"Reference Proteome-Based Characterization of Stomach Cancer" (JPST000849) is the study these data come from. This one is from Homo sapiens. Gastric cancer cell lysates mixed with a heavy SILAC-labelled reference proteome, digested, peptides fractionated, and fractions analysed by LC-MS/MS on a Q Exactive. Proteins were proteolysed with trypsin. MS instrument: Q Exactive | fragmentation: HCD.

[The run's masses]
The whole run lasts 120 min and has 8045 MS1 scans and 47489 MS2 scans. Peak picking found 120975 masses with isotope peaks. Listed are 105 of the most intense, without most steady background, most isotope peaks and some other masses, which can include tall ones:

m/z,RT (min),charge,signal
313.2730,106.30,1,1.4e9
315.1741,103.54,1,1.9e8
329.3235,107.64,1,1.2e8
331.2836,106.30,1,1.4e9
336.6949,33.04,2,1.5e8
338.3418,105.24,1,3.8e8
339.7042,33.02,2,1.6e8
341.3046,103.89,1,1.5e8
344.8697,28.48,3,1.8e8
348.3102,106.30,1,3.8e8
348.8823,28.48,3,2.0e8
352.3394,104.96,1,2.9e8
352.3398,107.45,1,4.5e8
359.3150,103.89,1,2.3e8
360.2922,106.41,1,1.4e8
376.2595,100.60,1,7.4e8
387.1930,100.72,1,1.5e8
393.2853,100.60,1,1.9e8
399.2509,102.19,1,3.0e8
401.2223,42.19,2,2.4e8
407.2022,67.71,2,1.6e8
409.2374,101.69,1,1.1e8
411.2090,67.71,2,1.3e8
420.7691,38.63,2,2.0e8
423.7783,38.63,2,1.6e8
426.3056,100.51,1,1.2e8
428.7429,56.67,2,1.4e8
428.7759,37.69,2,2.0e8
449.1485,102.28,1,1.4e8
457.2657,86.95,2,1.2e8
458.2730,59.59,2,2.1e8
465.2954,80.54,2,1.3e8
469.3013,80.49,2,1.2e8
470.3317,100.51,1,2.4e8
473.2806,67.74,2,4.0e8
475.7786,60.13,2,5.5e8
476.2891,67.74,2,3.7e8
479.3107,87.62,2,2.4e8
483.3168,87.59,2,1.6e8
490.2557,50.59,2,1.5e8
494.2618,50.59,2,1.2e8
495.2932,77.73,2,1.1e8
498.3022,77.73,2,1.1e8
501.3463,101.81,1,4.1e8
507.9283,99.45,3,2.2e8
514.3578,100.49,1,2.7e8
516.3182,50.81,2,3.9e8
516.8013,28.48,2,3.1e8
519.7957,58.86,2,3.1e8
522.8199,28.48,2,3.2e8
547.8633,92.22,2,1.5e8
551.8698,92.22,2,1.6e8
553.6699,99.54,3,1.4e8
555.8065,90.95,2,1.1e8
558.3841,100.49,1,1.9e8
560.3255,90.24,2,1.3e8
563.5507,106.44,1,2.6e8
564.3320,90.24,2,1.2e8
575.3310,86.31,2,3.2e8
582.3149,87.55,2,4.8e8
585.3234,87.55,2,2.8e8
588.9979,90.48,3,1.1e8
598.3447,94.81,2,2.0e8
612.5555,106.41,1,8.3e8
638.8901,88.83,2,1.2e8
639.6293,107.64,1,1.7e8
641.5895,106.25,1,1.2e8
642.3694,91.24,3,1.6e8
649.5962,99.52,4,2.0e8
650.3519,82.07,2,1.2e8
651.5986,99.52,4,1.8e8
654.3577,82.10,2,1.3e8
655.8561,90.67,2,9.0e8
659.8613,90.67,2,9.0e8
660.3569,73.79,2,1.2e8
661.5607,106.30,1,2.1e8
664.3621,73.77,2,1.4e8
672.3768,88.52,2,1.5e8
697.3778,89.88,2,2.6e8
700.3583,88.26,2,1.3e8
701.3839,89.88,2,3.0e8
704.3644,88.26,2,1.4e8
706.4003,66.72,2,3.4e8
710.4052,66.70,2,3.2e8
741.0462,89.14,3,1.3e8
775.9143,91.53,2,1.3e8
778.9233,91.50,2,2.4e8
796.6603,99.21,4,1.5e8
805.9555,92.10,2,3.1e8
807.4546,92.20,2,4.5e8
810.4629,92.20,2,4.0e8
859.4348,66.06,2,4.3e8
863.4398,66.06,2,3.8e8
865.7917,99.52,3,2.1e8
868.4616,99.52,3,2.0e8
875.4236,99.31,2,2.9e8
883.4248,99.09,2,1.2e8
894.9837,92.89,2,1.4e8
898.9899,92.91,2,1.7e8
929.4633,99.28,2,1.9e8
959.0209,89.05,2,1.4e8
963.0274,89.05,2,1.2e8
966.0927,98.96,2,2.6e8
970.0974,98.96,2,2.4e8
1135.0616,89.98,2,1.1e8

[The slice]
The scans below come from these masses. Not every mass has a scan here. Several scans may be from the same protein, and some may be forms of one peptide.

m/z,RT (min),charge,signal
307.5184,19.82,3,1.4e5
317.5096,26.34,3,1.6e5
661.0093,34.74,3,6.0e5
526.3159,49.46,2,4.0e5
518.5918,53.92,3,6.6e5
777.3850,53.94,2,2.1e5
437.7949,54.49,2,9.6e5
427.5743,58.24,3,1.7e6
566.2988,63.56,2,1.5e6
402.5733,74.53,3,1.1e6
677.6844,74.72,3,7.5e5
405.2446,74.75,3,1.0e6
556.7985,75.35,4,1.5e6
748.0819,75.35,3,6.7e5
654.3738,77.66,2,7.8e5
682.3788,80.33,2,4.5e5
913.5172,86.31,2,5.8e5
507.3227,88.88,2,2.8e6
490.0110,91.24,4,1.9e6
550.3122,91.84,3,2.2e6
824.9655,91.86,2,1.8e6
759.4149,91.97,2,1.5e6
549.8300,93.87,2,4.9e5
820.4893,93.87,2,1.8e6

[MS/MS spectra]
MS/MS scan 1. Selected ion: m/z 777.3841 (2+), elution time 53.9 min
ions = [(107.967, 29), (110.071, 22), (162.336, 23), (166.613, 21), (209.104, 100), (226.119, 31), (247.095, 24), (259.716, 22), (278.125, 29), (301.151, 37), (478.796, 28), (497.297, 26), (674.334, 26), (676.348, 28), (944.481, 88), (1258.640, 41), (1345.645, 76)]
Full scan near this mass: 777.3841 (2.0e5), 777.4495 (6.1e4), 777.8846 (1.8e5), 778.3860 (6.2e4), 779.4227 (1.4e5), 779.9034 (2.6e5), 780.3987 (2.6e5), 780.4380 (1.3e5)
Likeliest peptide: AHSWQPGIQNPYR (90%)
Peaks accounted for: 209.104 = b2 | 944.481 = y8 | 1345.645 = y11 | 1258.640 = y10 | 226.119 = internal QP | 278.125 = b3-H2O | 110.071 = immonium H

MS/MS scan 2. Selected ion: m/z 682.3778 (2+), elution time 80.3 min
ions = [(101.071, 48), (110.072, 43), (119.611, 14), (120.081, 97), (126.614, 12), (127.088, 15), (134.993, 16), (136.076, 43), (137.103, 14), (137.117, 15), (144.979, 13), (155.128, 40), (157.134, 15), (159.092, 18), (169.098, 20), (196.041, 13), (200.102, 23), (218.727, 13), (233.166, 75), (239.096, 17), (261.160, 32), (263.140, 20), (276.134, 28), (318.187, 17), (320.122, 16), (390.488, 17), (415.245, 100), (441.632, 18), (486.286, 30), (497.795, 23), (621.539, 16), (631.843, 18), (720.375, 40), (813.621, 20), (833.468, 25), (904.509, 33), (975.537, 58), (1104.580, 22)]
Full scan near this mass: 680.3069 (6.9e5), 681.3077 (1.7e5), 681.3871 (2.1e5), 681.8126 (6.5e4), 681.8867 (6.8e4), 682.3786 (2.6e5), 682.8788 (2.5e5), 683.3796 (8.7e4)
Likeliest peptide: IFQAALYAAPYK(+8.01) (99%)
Peaks accounted for: 415.245 = y3 | 120.081 = immonium F | 233.166 = a2 | 975.537 = y9 | 101.071 = immonium Q | 136.076 = immonium Y | 720.375 = y6 | 155.128 = y1 | 904.509 = y8 | 261.160 = b2 | 486.286 = y4 | 276.134 = internal FQ | 833.468 = y7 | 200.102 = internal QA | 169.098 = internal AP | 318.187 = y2 | 137.117 = y1-H2O

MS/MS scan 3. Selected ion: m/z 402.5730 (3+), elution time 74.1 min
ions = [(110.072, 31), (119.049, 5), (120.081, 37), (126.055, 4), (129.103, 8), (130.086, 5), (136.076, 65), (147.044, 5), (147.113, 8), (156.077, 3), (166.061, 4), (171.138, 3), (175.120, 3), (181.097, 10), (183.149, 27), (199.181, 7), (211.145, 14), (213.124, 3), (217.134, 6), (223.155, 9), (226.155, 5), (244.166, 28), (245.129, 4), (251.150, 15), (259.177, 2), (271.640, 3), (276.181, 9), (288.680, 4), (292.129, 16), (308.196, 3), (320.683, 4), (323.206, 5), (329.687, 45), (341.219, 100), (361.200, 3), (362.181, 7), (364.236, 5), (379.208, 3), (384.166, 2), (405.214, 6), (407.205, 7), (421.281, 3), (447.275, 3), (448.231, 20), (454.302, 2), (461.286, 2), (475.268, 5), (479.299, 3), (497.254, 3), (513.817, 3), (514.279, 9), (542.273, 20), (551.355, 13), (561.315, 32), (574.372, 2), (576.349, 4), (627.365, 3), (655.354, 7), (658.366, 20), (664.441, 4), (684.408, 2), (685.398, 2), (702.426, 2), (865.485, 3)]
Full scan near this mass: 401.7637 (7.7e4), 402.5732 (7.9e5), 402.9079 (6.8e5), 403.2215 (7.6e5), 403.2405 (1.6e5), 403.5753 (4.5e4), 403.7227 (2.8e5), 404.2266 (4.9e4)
Likeliest peptide: YQIHIPLPPK (99%)
Peaks accounted for: 341.219 = y3 | 136.076 = immonium Y | 110.072 = immonium H | 244.166 = y2 | 183.149 = internal IP-CO | 542.273 = b4 | 292.129 = b2 | 251.150 = internal IH | 211.145 = internal IP | 551.355 = y5 | 276.181 = y5^2 | 514.279 = a4 | 223.155 = internal IH-CO | 147.113 = y1 | 129.103 = y1-H2O | 655.354 = b5 | 405.214 = b3 | 364.236 = internal IHI | 323.206 = y3-H2O | 130.086 = y1-NH3 | 226.155 = y2-H2O | 664.441 = y6 | 271.640 = b4^2 | 379.208 = internal QIH | 627.365 = a5 | 308.196 = internal PLP | 421.281 = internal IPLP | 454.302 = y4 | 461.286 = internal IHIP

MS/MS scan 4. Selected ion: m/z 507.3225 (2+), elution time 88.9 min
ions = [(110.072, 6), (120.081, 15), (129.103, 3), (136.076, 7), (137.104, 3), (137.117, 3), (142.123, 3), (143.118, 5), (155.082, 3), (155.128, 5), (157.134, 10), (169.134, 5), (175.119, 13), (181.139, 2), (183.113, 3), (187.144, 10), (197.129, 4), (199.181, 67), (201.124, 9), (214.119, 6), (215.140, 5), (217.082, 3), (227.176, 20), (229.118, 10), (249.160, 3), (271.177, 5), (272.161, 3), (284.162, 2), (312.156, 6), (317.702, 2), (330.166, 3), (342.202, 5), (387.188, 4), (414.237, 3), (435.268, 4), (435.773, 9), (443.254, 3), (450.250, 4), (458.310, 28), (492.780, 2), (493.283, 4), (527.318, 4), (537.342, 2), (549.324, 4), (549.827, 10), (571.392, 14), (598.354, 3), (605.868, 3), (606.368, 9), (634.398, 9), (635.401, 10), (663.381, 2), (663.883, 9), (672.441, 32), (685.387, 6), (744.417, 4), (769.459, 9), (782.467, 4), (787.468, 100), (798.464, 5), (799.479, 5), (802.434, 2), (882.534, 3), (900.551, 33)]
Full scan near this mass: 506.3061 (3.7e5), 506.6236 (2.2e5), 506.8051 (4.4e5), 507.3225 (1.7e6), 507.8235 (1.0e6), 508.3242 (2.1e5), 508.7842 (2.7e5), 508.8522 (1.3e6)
Likeliest peptide: ILDTLGLLR (99%)
Peaks accounted for: 787.468 = y7 | 199.181 = a2 | 900.551 = y8 | 672.441 = y6 | 458.310 = y4 | 227.176 = b2 | 571.392 = y5 | 175.119 = y1 | 187.144 = internal TL-CO | 229.118 = internal LD | 769.459 = y7-H2O | 201.124 = internal LD-CO | 312.156 = internal LDT-H2O | 342.202 = b3 | 215.140 = internal TL | 271.177 = y2-NH3 | 197.129 = internal TL-H2O | 387.188 = internal DTLG | 272.161 = internal TLG | 217.082 = internal DT | 330.166 = internal LDT | 443.254 = b4 | 882.534 = y8-H2O

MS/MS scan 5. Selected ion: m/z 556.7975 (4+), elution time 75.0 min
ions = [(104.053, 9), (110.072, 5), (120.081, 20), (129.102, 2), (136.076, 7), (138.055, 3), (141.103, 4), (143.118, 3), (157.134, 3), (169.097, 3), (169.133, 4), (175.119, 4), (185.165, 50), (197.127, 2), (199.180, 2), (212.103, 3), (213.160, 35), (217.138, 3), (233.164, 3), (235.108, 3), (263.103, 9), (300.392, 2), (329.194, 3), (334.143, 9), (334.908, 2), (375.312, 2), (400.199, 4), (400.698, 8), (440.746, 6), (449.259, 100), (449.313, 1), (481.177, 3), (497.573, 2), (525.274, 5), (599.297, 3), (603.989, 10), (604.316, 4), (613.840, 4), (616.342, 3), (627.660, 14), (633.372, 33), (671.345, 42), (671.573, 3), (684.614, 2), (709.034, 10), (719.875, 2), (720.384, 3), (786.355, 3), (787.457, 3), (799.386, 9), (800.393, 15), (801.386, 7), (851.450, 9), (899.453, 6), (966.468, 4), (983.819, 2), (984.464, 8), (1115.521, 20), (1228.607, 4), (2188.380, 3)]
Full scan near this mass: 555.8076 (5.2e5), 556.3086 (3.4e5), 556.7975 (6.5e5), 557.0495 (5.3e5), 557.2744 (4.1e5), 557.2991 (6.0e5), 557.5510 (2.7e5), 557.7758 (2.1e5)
Likeliest peptide: VLMATNRPDTLDPALMRPGR (99%)
Peaks accounted for: 449.259 = y8^2 | 185.165 = a2 | 671.345 = y12^2 | 213.160 = b2 | 627.660 = y17^3 | 603.989 = y16^3 | 709.034 = y19^3 | 104.053 = immonium M | 440.746 = y8-NH3^2 | 613.840 = y11^2 | 141.103 = internal PA-CO | 175.119 = y1 | 169.097 = internal PA | 329.194 = y3 | 616.342 = y5 | 599.297 = y5-NH3 | 719.875 = y13^2

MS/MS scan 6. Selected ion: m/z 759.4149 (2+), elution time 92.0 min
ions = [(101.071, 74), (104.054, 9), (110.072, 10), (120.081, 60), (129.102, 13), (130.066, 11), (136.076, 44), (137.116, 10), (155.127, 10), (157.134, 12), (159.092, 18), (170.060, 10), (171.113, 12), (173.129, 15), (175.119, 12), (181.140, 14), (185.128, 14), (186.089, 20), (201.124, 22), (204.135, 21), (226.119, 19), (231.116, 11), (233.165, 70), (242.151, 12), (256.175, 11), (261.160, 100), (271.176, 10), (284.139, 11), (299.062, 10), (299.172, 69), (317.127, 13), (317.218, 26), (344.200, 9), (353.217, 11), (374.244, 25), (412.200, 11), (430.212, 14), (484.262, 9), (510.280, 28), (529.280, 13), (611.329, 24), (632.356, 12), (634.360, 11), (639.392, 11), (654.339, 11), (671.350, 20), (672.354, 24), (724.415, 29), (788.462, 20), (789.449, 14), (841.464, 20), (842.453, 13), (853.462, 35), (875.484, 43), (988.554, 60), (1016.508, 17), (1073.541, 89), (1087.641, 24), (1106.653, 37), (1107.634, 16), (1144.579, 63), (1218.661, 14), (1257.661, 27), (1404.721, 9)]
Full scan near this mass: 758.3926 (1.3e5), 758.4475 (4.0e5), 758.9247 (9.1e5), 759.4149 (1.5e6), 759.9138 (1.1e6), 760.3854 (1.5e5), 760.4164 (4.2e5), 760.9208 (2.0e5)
Likeliest peptide: LFLAGYELTPTMR(+6.02) (90%)
Peaks accounted for: 261.160 = b2 | 1073.541 = y9 | 233.165 = a2 | 1144.579 = y10 | 120.081 = immonium F | 136.076 = immonium Y | 853.462 = y7 | 724.415 = y6 | 510.280 = y4 | 1257.661 = y11 | 374.244 = b3 | 611.329 = y5 | 181.140 = y1 | 185.128 = internal LA | 157.134 = internal LA-CO | 242.151 = internal LAG | 1404.721 = y12 | 104.054 = immonium M

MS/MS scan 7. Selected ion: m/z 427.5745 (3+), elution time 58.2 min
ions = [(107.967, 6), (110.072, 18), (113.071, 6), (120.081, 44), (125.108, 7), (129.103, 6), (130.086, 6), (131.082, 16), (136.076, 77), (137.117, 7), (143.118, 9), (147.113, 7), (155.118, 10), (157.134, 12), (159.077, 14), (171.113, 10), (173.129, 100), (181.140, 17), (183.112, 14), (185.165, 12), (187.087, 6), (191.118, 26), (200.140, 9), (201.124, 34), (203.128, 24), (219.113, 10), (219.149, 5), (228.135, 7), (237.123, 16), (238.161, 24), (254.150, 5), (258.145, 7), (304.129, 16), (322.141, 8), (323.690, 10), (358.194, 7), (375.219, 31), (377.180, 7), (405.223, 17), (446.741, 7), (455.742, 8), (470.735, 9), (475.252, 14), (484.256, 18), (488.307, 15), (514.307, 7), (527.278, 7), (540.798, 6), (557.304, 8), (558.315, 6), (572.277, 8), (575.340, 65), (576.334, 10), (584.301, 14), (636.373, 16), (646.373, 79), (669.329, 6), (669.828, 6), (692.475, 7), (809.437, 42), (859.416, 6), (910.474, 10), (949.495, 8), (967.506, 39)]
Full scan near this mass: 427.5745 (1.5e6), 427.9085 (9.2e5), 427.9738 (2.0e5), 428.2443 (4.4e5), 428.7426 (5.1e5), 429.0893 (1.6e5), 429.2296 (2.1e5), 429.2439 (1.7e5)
Likeliest peptide: LSLGTYASLHGR(+6.02) (99%)
Peaks accounted for: 173.129 = a2 | 646.373 = y6 | 136.076 = immonium Y | 575.340 = y5 | 809.437 = y7 | 967.506 = y9 | 201.124 = b2 | 375.219 = y3 | 238.161 = y2 | 484.256 = y9^2 | 110.072 = immonium H | 405.223 = y7^2 | 181.140 = y1 | 131.082 = internal GT-CO | 304.129 = internal GTY-H2O | 488.307 = y4 | 183.112 = b2-H2O | 475.252 = y9-H2O^2 | 159.077 = internal GT | 323.690 = y6^2 | 171.113 = internal LG | 143.118 = internal LG-CO | 455.742 = y8^2 | 322.141 = internal GTY | 949.495 = y9-H2O | 446.741 = y8-H2O^2 | 258.145 = internal SLG | 358.194 = y3-NH3 | 540.798 = y10^2 | 558.315 = y5-NH3

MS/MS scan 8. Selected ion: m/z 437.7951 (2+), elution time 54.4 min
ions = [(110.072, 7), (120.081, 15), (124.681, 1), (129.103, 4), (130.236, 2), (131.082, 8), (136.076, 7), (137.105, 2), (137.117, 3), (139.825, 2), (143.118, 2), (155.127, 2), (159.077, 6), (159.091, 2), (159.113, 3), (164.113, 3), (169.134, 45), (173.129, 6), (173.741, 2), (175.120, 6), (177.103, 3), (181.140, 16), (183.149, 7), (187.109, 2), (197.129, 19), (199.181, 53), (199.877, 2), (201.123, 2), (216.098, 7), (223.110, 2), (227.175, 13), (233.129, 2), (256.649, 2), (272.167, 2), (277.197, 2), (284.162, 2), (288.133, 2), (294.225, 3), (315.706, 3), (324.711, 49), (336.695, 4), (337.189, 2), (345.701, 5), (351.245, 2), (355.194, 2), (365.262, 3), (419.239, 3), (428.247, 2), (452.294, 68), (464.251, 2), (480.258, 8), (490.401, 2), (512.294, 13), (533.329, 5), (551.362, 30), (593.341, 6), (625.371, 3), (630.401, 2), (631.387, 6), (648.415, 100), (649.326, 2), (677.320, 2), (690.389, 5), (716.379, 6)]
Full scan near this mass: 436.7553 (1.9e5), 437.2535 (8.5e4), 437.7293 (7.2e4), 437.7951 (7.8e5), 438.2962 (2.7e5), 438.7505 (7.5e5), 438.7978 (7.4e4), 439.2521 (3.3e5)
Likeliest peptide: ILPVSAIR(+6.02) (99%)
Peaks accounted for: 648.415 = y6 | 452.294 = y4 | 199.181 = a2 | 324.711 = y6^2 | 169.134 = internal PV-CO | 551.362 = y5 | 197.129 = internal PV | 181.140 = y1 | 227.175 = b2 | 131.082 = internal SA-CO | 631.387 = y6-NH3 | 159.077 = internal SA | 294.225 = y2 | 159.113 = internal VS-CO | 164.113 = y1-NH3 | 365.262 = y3 | 315.706 = y6-H2O^2 | 187.109 = internal VS | 277.197 = y2-NH3 | 630.401 = y6-H2O | 284.162 = internal PVS

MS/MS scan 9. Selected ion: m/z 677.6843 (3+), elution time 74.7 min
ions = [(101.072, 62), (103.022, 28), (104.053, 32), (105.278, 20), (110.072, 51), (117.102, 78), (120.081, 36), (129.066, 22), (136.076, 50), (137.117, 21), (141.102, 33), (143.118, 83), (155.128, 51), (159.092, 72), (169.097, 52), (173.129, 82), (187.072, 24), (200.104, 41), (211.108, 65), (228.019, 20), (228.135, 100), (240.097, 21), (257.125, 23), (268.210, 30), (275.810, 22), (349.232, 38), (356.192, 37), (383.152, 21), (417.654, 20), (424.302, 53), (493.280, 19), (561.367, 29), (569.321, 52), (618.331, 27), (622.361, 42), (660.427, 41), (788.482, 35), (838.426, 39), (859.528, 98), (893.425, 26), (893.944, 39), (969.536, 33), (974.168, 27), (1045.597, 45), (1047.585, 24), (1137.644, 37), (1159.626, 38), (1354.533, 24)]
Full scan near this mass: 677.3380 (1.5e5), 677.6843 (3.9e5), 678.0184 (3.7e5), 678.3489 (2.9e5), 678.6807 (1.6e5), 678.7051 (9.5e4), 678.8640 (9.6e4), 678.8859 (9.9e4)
Likeliest peptide: VQQAGEMQNWAQVHGVLK(+8.01) (99%)
Peaks accounted for: 228.135 = b2 | 859.528 = y8 | 159.092 = immonium W | 211.108 = b2-NH3 | 101.072 = immonium Q | 424.302 = y4 | 155.128 = y1 | 110.072 = immonium H | 1045.597 = y9 | 660.427 = y6 | 200.104 = internal QA | 893.944 = y16-NH3^2 | 838.426 = y15^2 | 1159.626 = y10 | 356.192 = b3 | 788.482 = y7 | 104.053 = immonium M | 268.210 = y2 | 561.367 = y5 | 187.072 = internal GE | 257.125 = internal QQ | 129.066 = internal AG | 137.117 = y1-H2O

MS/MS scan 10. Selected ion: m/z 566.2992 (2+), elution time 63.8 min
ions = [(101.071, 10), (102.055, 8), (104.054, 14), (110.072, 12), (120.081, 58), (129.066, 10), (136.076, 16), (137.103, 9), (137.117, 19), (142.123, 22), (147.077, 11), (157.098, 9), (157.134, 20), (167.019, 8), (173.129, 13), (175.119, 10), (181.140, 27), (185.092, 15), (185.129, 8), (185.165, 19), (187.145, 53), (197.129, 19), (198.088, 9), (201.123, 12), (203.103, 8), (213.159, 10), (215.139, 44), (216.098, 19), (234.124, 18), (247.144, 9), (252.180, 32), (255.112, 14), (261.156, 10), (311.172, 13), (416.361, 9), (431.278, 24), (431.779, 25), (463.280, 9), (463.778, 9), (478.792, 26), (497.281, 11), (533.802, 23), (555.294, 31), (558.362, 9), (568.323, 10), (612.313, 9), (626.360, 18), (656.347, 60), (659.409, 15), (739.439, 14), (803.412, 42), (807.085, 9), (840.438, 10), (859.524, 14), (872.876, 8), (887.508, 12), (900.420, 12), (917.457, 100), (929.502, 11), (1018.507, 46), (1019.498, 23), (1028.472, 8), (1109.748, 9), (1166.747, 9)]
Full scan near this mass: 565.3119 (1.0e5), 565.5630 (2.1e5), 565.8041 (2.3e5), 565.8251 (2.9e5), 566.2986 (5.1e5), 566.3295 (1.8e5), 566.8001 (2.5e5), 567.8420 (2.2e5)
Likeliest peptide: ITNFTTSWR(+6.02) (99%)
Peaks accounted for: 917.457 = y7 | 656.347 = y5 | 120.081 = immonium F | 187.145 = a2 | 1018.507 = y8 | 215.139 = b2 | 803.412 = y6 | 555.294 = y4 | 181.140 = y1 | 197.129 = b2-H2O | 216.098 = internal TN | 185.092 = internal TT-H2O | 311.172 = b3-H2O | 198.088 = internal TN-H2O | 203.103 = internal TT

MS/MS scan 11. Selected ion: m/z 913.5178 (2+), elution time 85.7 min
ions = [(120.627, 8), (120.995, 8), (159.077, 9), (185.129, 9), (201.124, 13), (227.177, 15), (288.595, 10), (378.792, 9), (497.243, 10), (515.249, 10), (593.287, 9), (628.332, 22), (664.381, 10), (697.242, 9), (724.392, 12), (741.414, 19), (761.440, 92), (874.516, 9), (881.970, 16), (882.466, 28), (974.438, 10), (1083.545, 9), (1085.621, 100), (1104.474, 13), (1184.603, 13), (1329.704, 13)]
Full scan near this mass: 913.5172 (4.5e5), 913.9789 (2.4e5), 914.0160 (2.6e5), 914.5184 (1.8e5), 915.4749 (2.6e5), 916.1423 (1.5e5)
Likeliest peptide: ILSAENIPNLPPGGGLAGK(+8.01) (90%)
Peaks accounted for: 1085.621 = y12 | 761.440 = y9 | 628.332 = b6 | 741.414 = b7 | 227.177 = b2 | 201.124 = internal LS | 724.392 = b7-NH3 | 664.381 = y8 | 185.129 = internal LA | 159.077 = internal SA | 874.516 = y10

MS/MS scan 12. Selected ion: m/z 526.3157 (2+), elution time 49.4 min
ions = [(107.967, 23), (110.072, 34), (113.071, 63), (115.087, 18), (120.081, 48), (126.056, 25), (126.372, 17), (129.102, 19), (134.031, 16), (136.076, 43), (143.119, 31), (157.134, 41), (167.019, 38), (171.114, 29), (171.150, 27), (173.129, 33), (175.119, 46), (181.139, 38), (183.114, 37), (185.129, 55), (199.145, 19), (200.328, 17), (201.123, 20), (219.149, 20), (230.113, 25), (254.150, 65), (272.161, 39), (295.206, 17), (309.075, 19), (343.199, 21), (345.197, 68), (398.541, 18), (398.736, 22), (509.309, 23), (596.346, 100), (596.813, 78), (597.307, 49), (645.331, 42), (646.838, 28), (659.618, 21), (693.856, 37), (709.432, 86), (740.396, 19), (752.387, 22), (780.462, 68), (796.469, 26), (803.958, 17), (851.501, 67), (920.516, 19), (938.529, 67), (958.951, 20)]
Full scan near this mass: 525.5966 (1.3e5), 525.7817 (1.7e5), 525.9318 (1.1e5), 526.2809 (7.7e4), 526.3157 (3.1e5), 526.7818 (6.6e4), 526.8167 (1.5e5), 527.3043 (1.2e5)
Likeliest peptide: LSAALSSLQR(+6.02) (99%)
Peaks accounted for: 596.346 = y5 | 709.432 = y6 | 780.462 = y7 | 851.501 = y8 | 938.529 = y9 | 254.150 = b3-H2O | 272.161 = b3 | 181.139 = y1 | 183.114 = b2-H2O | 173.129 = a2 | 230.113 = internal SAA | 509.309 = y4 | 343.199 = b4 | 201.123 = b2 | 920.516 = y9-H2O

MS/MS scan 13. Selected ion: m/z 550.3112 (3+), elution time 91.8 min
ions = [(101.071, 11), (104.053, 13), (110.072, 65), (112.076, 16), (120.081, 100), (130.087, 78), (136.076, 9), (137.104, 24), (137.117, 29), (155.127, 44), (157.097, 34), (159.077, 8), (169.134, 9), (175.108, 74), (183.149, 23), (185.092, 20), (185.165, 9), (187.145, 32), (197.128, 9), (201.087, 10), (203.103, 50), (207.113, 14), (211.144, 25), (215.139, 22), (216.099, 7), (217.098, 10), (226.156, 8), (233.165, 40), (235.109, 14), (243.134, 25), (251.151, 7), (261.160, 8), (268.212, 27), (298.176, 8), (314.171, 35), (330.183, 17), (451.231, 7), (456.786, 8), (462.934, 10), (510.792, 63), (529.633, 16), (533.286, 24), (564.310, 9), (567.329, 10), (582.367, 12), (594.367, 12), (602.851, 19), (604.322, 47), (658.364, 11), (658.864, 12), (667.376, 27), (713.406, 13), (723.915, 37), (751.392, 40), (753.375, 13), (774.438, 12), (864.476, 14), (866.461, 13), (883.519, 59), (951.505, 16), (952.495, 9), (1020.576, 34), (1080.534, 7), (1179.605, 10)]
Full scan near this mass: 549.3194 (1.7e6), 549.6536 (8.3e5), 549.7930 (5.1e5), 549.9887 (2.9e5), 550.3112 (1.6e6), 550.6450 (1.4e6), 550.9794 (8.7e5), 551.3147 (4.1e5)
Likeliest peptide: TTIEAIHGLMSQVIK(+8.01) (99%)
Peaks accounted for: 175.108 = a2 | 110.072 = immonium H | 510.792 = y9^2 | 883.519 = y8 | 203.103 = b2 | 155.127 = y1 | 723.915 = y13^2 | 314.171 = internal IEA | 1020.576 = y9 | 187.145 = internal TI-CO | 137.117 = y1-H2O | 667.376 = y12^2 | 268.212 = y2 | 243.134 = internal IE | 215.139 = internal TI | 185.092 = b2-H2O | 602.851 = y11^2 | 104.053 = immonium M | 713.406 = y6 | 658.864 = y12-NH3^2 | 774.438 = y14^2 | 582.367 = y5 | 658.364 = y12-H2O^2 | 101.071 = immonium Q | 201.087 = internal EA | 567.329 = y10^2 | 197.128 = internal TI-H2O | 298.176 = b3-H2O | 251.151 = internal IH | 451.231 = internal EAIH | 216.099 = internal SQ

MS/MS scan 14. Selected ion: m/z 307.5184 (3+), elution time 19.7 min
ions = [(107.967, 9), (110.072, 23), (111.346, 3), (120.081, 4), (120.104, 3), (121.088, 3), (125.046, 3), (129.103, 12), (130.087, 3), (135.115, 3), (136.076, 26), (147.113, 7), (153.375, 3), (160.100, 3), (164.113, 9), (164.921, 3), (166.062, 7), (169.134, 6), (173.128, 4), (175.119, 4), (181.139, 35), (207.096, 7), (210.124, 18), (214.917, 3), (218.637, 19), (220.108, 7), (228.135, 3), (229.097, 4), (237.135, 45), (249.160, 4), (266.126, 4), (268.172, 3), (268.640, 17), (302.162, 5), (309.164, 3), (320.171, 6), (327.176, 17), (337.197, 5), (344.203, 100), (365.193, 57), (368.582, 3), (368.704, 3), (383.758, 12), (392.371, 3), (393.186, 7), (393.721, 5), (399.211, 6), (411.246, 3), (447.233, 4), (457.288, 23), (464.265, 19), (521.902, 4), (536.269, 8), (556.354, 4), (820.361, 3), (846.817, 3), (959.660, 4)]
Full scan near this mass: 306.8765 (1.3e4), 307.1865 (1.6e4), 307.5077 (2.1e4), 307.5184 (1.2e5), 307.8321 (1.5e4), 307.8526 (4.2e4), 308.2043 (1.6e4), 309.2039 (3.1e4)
Likeliest peptide: VHQVLYR(+6.02) (99%)
Peaks accounted for: 344.203 = y2 | 365.193 = b3 | 237.135 = b2 | 181.139 = y1 | 136.076 = immonium Y | 457.288 = y3 | 110.072 = immonium H | 464.265 = b4 | 327.176 = y2-NH3 | 164.113 = y1-NH3 | 337.197 = a3 | 266.126 = internal HQ | 447.233 = b4-NH3 | 556.354 = y4 | 228.135 = internal QV

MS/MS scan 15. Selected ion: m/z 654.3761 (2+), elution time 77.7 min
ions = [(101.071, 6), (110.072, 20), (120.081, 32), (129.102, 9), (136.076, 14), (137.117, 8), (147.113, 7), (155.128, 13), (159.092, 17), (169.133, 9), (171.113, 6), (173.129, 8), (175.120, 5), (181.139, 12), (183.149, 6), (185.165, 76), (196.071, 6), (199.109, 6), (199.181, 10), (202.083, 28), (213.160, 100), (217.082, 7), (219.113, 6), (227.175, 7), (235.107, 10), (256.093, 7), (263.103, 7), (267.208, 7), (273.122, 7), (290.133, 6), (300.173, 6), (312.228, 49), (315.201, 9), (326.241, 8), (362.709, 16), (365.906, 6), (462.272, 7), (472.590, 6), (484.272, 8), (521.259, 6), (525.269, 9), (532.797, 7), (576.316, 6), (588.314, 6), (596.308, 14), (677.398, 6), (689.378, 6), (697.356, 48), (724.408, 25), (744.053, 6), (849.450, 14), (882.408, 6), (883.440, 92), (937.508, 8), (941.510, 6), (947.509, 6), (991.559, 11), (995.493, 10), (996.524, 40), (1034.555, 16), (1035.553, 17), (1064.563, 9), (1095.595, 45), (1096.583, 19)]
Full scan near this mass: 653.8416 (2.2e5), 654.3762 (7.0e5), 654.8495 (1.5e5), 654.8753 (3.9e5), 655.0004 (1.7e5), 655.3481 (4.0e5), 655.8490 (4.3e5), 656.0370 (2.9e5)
Likeliest peptide: VIVLWTANTER(+6.02) (99%)
Peaks accounted for: 213.160 = b2 | 883.440 = y7 | 185.165 = a2 | 312.228 = b3 | 697.356 = y6 | 1095.595 = y9 | 996.524 = y8 | 159.092 = immonium W | 596.308 = y5 | 181.139 = y1 | 525.269 = y4 | 300.173 = internal LW

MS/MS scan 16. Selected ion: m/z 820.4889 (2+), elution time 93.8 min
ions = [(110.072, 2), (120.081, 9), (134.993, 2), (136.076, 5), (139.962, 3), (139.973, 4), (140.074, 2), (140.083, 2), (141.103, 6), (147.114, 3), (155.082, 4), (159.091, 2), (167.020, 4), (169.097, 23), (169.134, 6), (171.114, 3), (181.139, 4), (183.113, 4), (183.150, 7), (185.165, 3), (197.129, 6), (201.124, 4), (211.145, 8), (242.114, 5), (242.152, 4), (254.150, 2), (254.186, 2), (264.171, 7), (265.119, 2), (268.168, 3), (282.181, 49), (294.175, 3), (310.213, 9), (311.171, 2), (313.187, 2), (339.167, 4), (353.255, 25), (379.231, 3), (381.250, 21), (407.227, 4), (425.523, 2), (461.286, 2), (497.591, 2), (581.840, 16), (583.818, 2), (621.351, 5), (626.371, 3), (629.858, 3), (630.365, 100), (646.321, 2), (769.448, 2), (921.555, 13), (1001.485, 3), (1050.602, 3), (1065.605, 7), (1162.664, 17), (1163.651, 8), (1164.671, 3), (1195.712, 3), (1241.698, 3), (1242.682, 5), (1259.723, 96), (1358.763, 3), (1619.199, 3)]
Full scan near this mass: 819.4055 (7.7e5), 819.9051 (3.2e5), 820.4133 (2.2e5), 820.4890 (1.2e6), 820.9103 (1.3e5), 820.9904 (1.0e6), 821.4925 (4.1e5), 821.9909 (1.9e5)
Likeliest peptide: APLVPPGSPVVNALFR(+6.02) (99%)
Peaks accounted for: 630.365 = y12^2 | 1259.723 = y12 | 282.181 = b3 | 353.255 = a4 | 169.097 = b2 | 381.250 = b4 | 1162.664 = y11 | 581.840 = y11^2 | 921.555 = y8 | 310.213 = internal PLV | 120.081 = immonium F | 211.145 = internal PL | 183.150 = internal PL-CO | 264.171 = b3-H2O | 1065.605 = y10 | 141.103 = a2 | 197.129 = internal VP | 169.134 = internal VP-CO | 1242.682 = y12-NH3 | 242.114 = internal PGS | 155.082 = internal PG | 181.139 = y1 | 339.167 = internal PPGS | 1241.698 = y12-H2O | 626.371 = y5 | 313.187 = internal VVN | 254.186 = a3 | 461.286 = y8^2

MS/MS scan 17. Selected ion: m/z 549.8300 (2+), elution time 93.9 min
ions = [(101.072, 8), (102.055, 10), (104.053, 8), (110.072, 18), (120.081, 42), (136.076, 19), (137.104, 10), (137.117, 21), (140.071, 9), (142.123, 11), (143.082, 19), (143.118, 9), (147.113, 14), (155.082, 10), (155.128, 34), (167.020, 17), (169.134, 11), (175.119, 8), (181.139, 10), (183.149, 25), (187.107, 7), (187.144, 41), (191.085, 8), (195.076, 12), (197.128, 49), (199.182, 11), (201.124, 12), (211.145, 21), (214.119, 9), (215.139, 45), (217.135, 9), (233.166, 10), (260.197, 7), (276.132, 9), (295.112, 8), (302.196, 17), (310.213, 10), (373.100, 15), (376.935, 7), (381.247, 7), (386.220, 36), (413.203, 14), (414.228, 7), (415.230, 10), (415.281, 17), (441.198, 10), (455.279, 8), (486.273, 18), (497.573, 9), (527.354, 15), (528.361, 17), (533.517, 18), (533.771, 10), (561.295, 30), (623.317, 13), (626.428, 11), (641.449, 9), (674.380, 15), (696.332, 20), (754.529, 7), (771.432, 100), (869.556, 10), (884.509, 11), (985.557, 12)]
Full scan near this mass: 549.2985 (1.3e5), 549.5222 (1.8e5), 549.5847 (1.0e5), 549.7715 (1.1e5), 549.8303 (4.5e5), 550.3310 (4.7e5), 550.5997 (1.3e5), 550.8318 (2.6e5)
Likeliest peptide: LTLPLFGAMK(+8.01) (99%)
Peaks accounted for: 771.432 = y7 | 197.128 = b2-H2O | 215.139 = b2 | 120.081 = immonium F | 187.144 = a2 | 386.220 = y7^2 | 155.128 = y1 | 561.295 = y5 | 183.149 = internal LP-CO | 137.117 = y1-H2O | 211.145 = internal LP | 486.273 = internal PLFGA | 674.380 = y6 | 985.557 = y9 | 884.509 = y8 | 310.213 = b3-H2O | 276.132 = internal FGA | 104.053 = immonium M | 414.228 = y4

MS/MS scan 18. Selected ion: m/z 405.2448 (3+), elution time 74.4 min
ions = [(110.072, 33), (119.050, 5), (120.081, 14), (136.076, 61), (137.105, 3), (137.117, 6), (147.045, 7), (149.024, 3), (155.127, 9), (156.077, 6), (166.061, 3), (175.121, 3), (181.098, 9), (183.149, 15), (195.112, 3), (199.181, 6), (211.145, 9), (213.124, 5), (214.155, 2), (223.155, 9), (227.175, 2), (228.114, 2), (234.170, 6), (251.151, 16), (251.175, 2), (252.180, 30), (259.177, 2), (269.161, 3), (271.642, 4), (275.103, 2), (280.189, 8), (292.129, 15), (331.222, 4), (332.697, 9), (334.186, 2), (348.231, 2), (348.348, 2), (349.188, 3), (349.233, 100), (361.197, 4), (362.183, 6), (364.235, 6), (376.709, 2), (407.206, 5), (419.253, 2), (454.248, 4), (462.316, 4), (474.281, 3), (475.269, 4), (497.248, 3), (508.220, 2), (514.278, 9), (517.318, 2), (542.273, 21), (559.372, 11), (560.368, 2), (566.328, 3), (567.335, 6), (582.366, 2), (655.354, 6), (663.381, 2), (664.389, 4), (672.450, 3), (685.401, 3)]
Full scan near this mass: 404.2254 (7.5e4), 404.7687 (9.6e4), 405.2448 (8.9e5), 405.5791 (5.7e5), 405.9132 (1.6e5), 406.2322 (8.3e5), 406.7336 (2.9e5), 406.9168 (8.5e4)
Compared with scan 3, the neutral mass is about 8.02 Da heavier. Shared peaks include scan 3's b2, b4, b4^2 and b5. Shifted by that mass: that scan's y1 to 155.127, y2 to 252.180, y3 to 349.233, y4 to 462.316, y5 to 559.372.
Likeliest peptide: YQIHIPLPPK(+8.01) (99%)
Peaks accounted for: 349.233 = y3 | 136.076 = immonium Y | 110.072 = immonium H | 252.180 = y2 | 542.273 = b4 | 251.151 = internal IH | 292.129 = b2 | 183.149 = internal IP-CO | 559.372 = y5 | 211.145 = internal IP | 514.278 = a4 | 155.127 = y1 | 223.155 = internal IH-CO | 280.189 = y5^2 | 364.235 = internal IHI | 234.170 = y2-H2O | 655.354 = b5 | 137.117 = y1-H2O | 462.316 = y4 | 331.222 = y3-H2O | 271.642 = b4^2 | 195.112 = internal PP | 672.450 = y6 | 175.121 = y3^2 | 275.103 = b2-NH3 | 517.318 = y9-NH3^2 | 376.709 = b6^2

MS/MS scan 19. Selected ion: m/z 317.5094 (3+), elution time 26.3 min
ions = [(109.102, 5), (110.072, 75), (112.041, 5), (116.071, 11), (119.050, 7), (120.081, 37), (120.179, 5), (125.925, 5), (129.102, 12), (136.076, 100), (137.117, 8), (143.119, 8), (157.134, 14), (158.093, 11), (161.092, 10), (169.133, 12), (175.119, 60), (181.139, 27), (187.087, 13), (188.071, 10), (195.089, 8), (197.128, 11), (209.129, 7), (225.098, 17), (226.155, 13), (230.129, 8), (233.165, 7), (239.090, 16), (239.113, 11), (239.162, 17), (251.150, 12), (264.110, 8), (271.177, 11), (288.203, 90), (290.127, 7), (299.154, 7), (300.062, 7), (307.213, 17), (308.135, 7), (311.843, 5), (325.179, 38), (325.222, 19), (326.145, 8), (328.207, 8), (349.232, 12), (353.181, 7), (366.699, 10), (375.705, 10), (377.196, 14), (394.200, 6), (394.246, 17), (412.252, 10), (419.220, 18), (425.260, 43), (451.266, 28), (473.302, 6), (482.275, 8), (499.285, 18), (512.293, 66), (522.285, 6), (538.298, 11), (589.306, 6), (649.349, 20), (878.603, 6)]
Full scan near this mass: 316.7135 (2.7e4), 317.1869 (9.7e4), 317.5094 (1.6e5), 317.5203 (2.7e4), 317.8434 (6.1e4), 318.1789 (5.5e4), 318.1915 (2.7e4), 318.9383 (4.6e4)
Likeliest peptide: LSTHSPFR(+6.02) (99%)
Peaks accounted for: 110.072 = immonium H | 512.293 = y4 | 425.260 = y3 | 325.179 = y5^2 | 120.081 = immonium F | 181.139 = y1 | 649.349 = y5 | 419.220 = y7^2 | 375.705 = y6^2 | 366.699 = y6-H2O^2 | 326.145 = internal STH | 328.207 = y2 | 308.135 = internal STH-H2O

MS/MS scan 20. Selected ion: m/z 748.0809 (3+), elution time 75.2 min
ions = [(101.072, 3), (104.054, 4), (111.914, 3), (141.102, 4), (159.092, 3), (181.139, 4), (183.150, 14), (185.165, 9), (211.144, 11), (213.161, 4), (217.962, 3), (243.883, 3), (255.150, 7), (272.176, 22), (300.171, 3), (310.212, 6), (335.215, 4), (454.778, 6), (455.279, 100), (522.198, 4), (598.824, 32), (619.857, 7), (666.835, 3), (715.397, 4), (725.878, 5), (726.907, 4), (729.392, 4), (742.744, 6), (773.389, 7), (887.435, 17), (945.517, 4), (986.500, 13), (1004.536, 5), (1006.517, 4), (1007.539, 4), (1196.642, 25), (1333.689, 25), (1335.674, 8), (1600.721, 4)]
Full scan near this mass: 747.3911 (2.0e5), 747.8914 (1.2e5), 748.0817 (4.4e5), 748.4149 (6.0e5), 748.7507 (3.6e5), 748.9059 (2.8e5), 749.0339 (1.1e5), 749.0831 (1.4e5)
Likeliest peptide: VLMATNR(+6.02)PDTLDPALMR(+6.02)PGR(+6.02) (90%)
Peaks accounted for: 455.279 = y8^2 | 1333.689 = b12 | 185.165 = a2 | 619.857 = y11^2 | 1004.536 = b9 | 213.161 = b2 | 335.215 = y3 | 181.139 = y1 | 945.517 = b17-H2O^2 | 104.054 = immonium M

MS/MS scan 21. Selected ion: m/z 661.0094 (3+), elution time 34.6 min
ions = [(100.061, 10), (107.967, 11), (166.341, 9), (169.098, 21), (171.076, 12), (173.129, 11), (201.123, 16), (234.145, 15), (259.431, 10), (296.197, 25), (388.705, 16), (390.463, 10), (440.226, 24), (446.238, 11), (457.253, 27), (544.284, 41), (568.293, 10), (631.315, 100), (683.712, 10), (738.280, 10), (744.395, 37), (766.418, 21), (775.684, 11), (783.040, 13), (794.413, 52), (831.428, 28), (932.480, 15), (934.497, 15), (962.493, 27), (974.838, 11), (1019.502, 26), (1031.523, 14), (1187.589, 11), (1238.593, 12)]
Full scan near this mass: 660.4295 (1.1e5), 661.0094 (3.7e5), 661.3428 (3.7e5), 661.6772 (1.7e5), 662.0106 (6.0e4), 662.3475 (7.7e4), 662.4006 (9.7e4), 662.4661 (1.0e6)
Likeliest peptide: RPPGPTTSPASTSLSSPGQR (90%)
Peaks accounted for: 631.315 = y6 | 794.413 = b8 | 544.284 = y5 | 744.395 = y7 | 831.428 = y8 | 457.253 = y4 | 962.493 = b10 | 1019.502 = y10 | 440.226 = y4-NH3 | 169.098 = internal PA | 766.418 = a8 | 388.705 = b8-H2O^2 | 201.123 = internal SL | 932.480 = y9 | 1031.523 = b11-H2O | 1187.589 = y12 | 173.129 = internal SL-CO | 446.238 = b9^2

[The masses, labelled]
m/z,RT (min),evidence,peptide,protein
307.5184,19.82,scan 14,VHQVLYR(+6.02),TST
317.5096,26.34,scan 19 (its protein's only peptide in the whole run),LSTHSPFR(+6.02),EPB41 (rests on one peptide)
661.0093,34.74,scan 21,RPPGPTTSPASTSLSSPGQR,PLCB3
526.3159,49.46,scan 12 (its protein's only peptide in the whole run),LSAALSSLQR(+6.02),CAMSAP3 (rests on one peptide)
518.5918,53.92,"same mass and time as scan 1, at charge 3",AHSWQPGIQNPYR,EHBP1L1
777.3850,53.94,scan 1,AHSWQPGIQNPYR,EHBP1L1
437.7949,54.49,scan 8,ILPVSAIR(+6.02),PLCB3
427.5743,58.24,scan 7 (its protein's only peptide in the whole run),LSLGTYASLHGR(+6.02),LIMA1 (rests on one peptide)
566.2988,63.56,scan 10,ITNFTTSWR(+6.02),EHBP1L1 (or a close relative)
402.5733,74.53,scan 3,YQIHIPLPPK,PSMC2
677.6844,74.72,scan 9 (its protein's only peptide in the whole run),VQQAGEMQNWAQVHGVLK(+8.01),RTKN (rests on one peptide)
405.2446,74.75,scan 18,YQIHIPLPPK(+8.01),PSMC2
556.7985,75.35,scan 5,VLMATNRPDTLDPALMRPGR,PSMC2
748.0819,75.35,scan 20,VLMATNR(+6.02)PDTLDPALMR(+6.02)PGR(+6.02),PSMC2
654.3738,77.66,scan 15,VIVLWTANTER(+6.02),ISYNA1
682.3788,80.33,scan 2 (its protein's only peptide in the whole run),IFQAALYAAPYK(+8.01),GLTP (rests on one peptide)
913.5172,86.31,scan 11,ILSAENIPNLPPGGGLAGK(+8.01),PPM1B
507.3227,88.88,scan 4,ILDTLGLLR,SLC4A1AP
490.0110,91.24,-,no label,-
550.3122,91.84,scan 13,TTIEAIHGLMSQVIK(+8.01),COPS5
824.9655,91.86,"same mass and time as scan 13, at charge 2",TTIEAIHGLMSQVIK(+8.01),COPS5
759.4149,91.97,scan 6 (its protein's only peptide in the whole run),LFLAGYELTPTMR(+6.02),VPS26B (rests on one peptide)
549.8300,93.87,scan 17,LTLPLFGAMK(+8.01),SLC4A1AP
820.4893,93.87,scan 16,APLVPPGSPVVNALFR(+6.02),ISYNA1

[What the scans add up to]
- Scans 1 and 10: 2 peptides of EH domain-binding protein 1-like protein 1 (EHBP1L1, Q8N3D4). These scans cover residues 55-67 and 1059-1067 of its 1523 residues. 1 of the peptides could also come from a close relative.
- Scans 3, 5, 18 and 20: 2 peptides of 26S proteasome regulatory subunit 7 (PSMC2, P35998). These scans cover residues 147-156 and 317-336 of its 433 residues.
- Scans 4 and 17: 2 peptides of Kanadaptin (SLC4A1AP, Q9BWU0). These scans cover residues 383-391 and 549-558 of its 742 residues.
- Scans 8 and 21: 2 peptides of 1-phosphatidylinositol 4,5-bisphosphate phosphodiesterase beta-3 (PLCB3, Q01970). These scans cover residues 810-817 and 919-938 of its 1234 residues.
- Scans 15 and 16: 2 peptides of Inositol-3-phosphate synthase 1 (ISYNA1, Q9NPH2). These scans cover residues 223-233 and 466-481 of its 558 residues.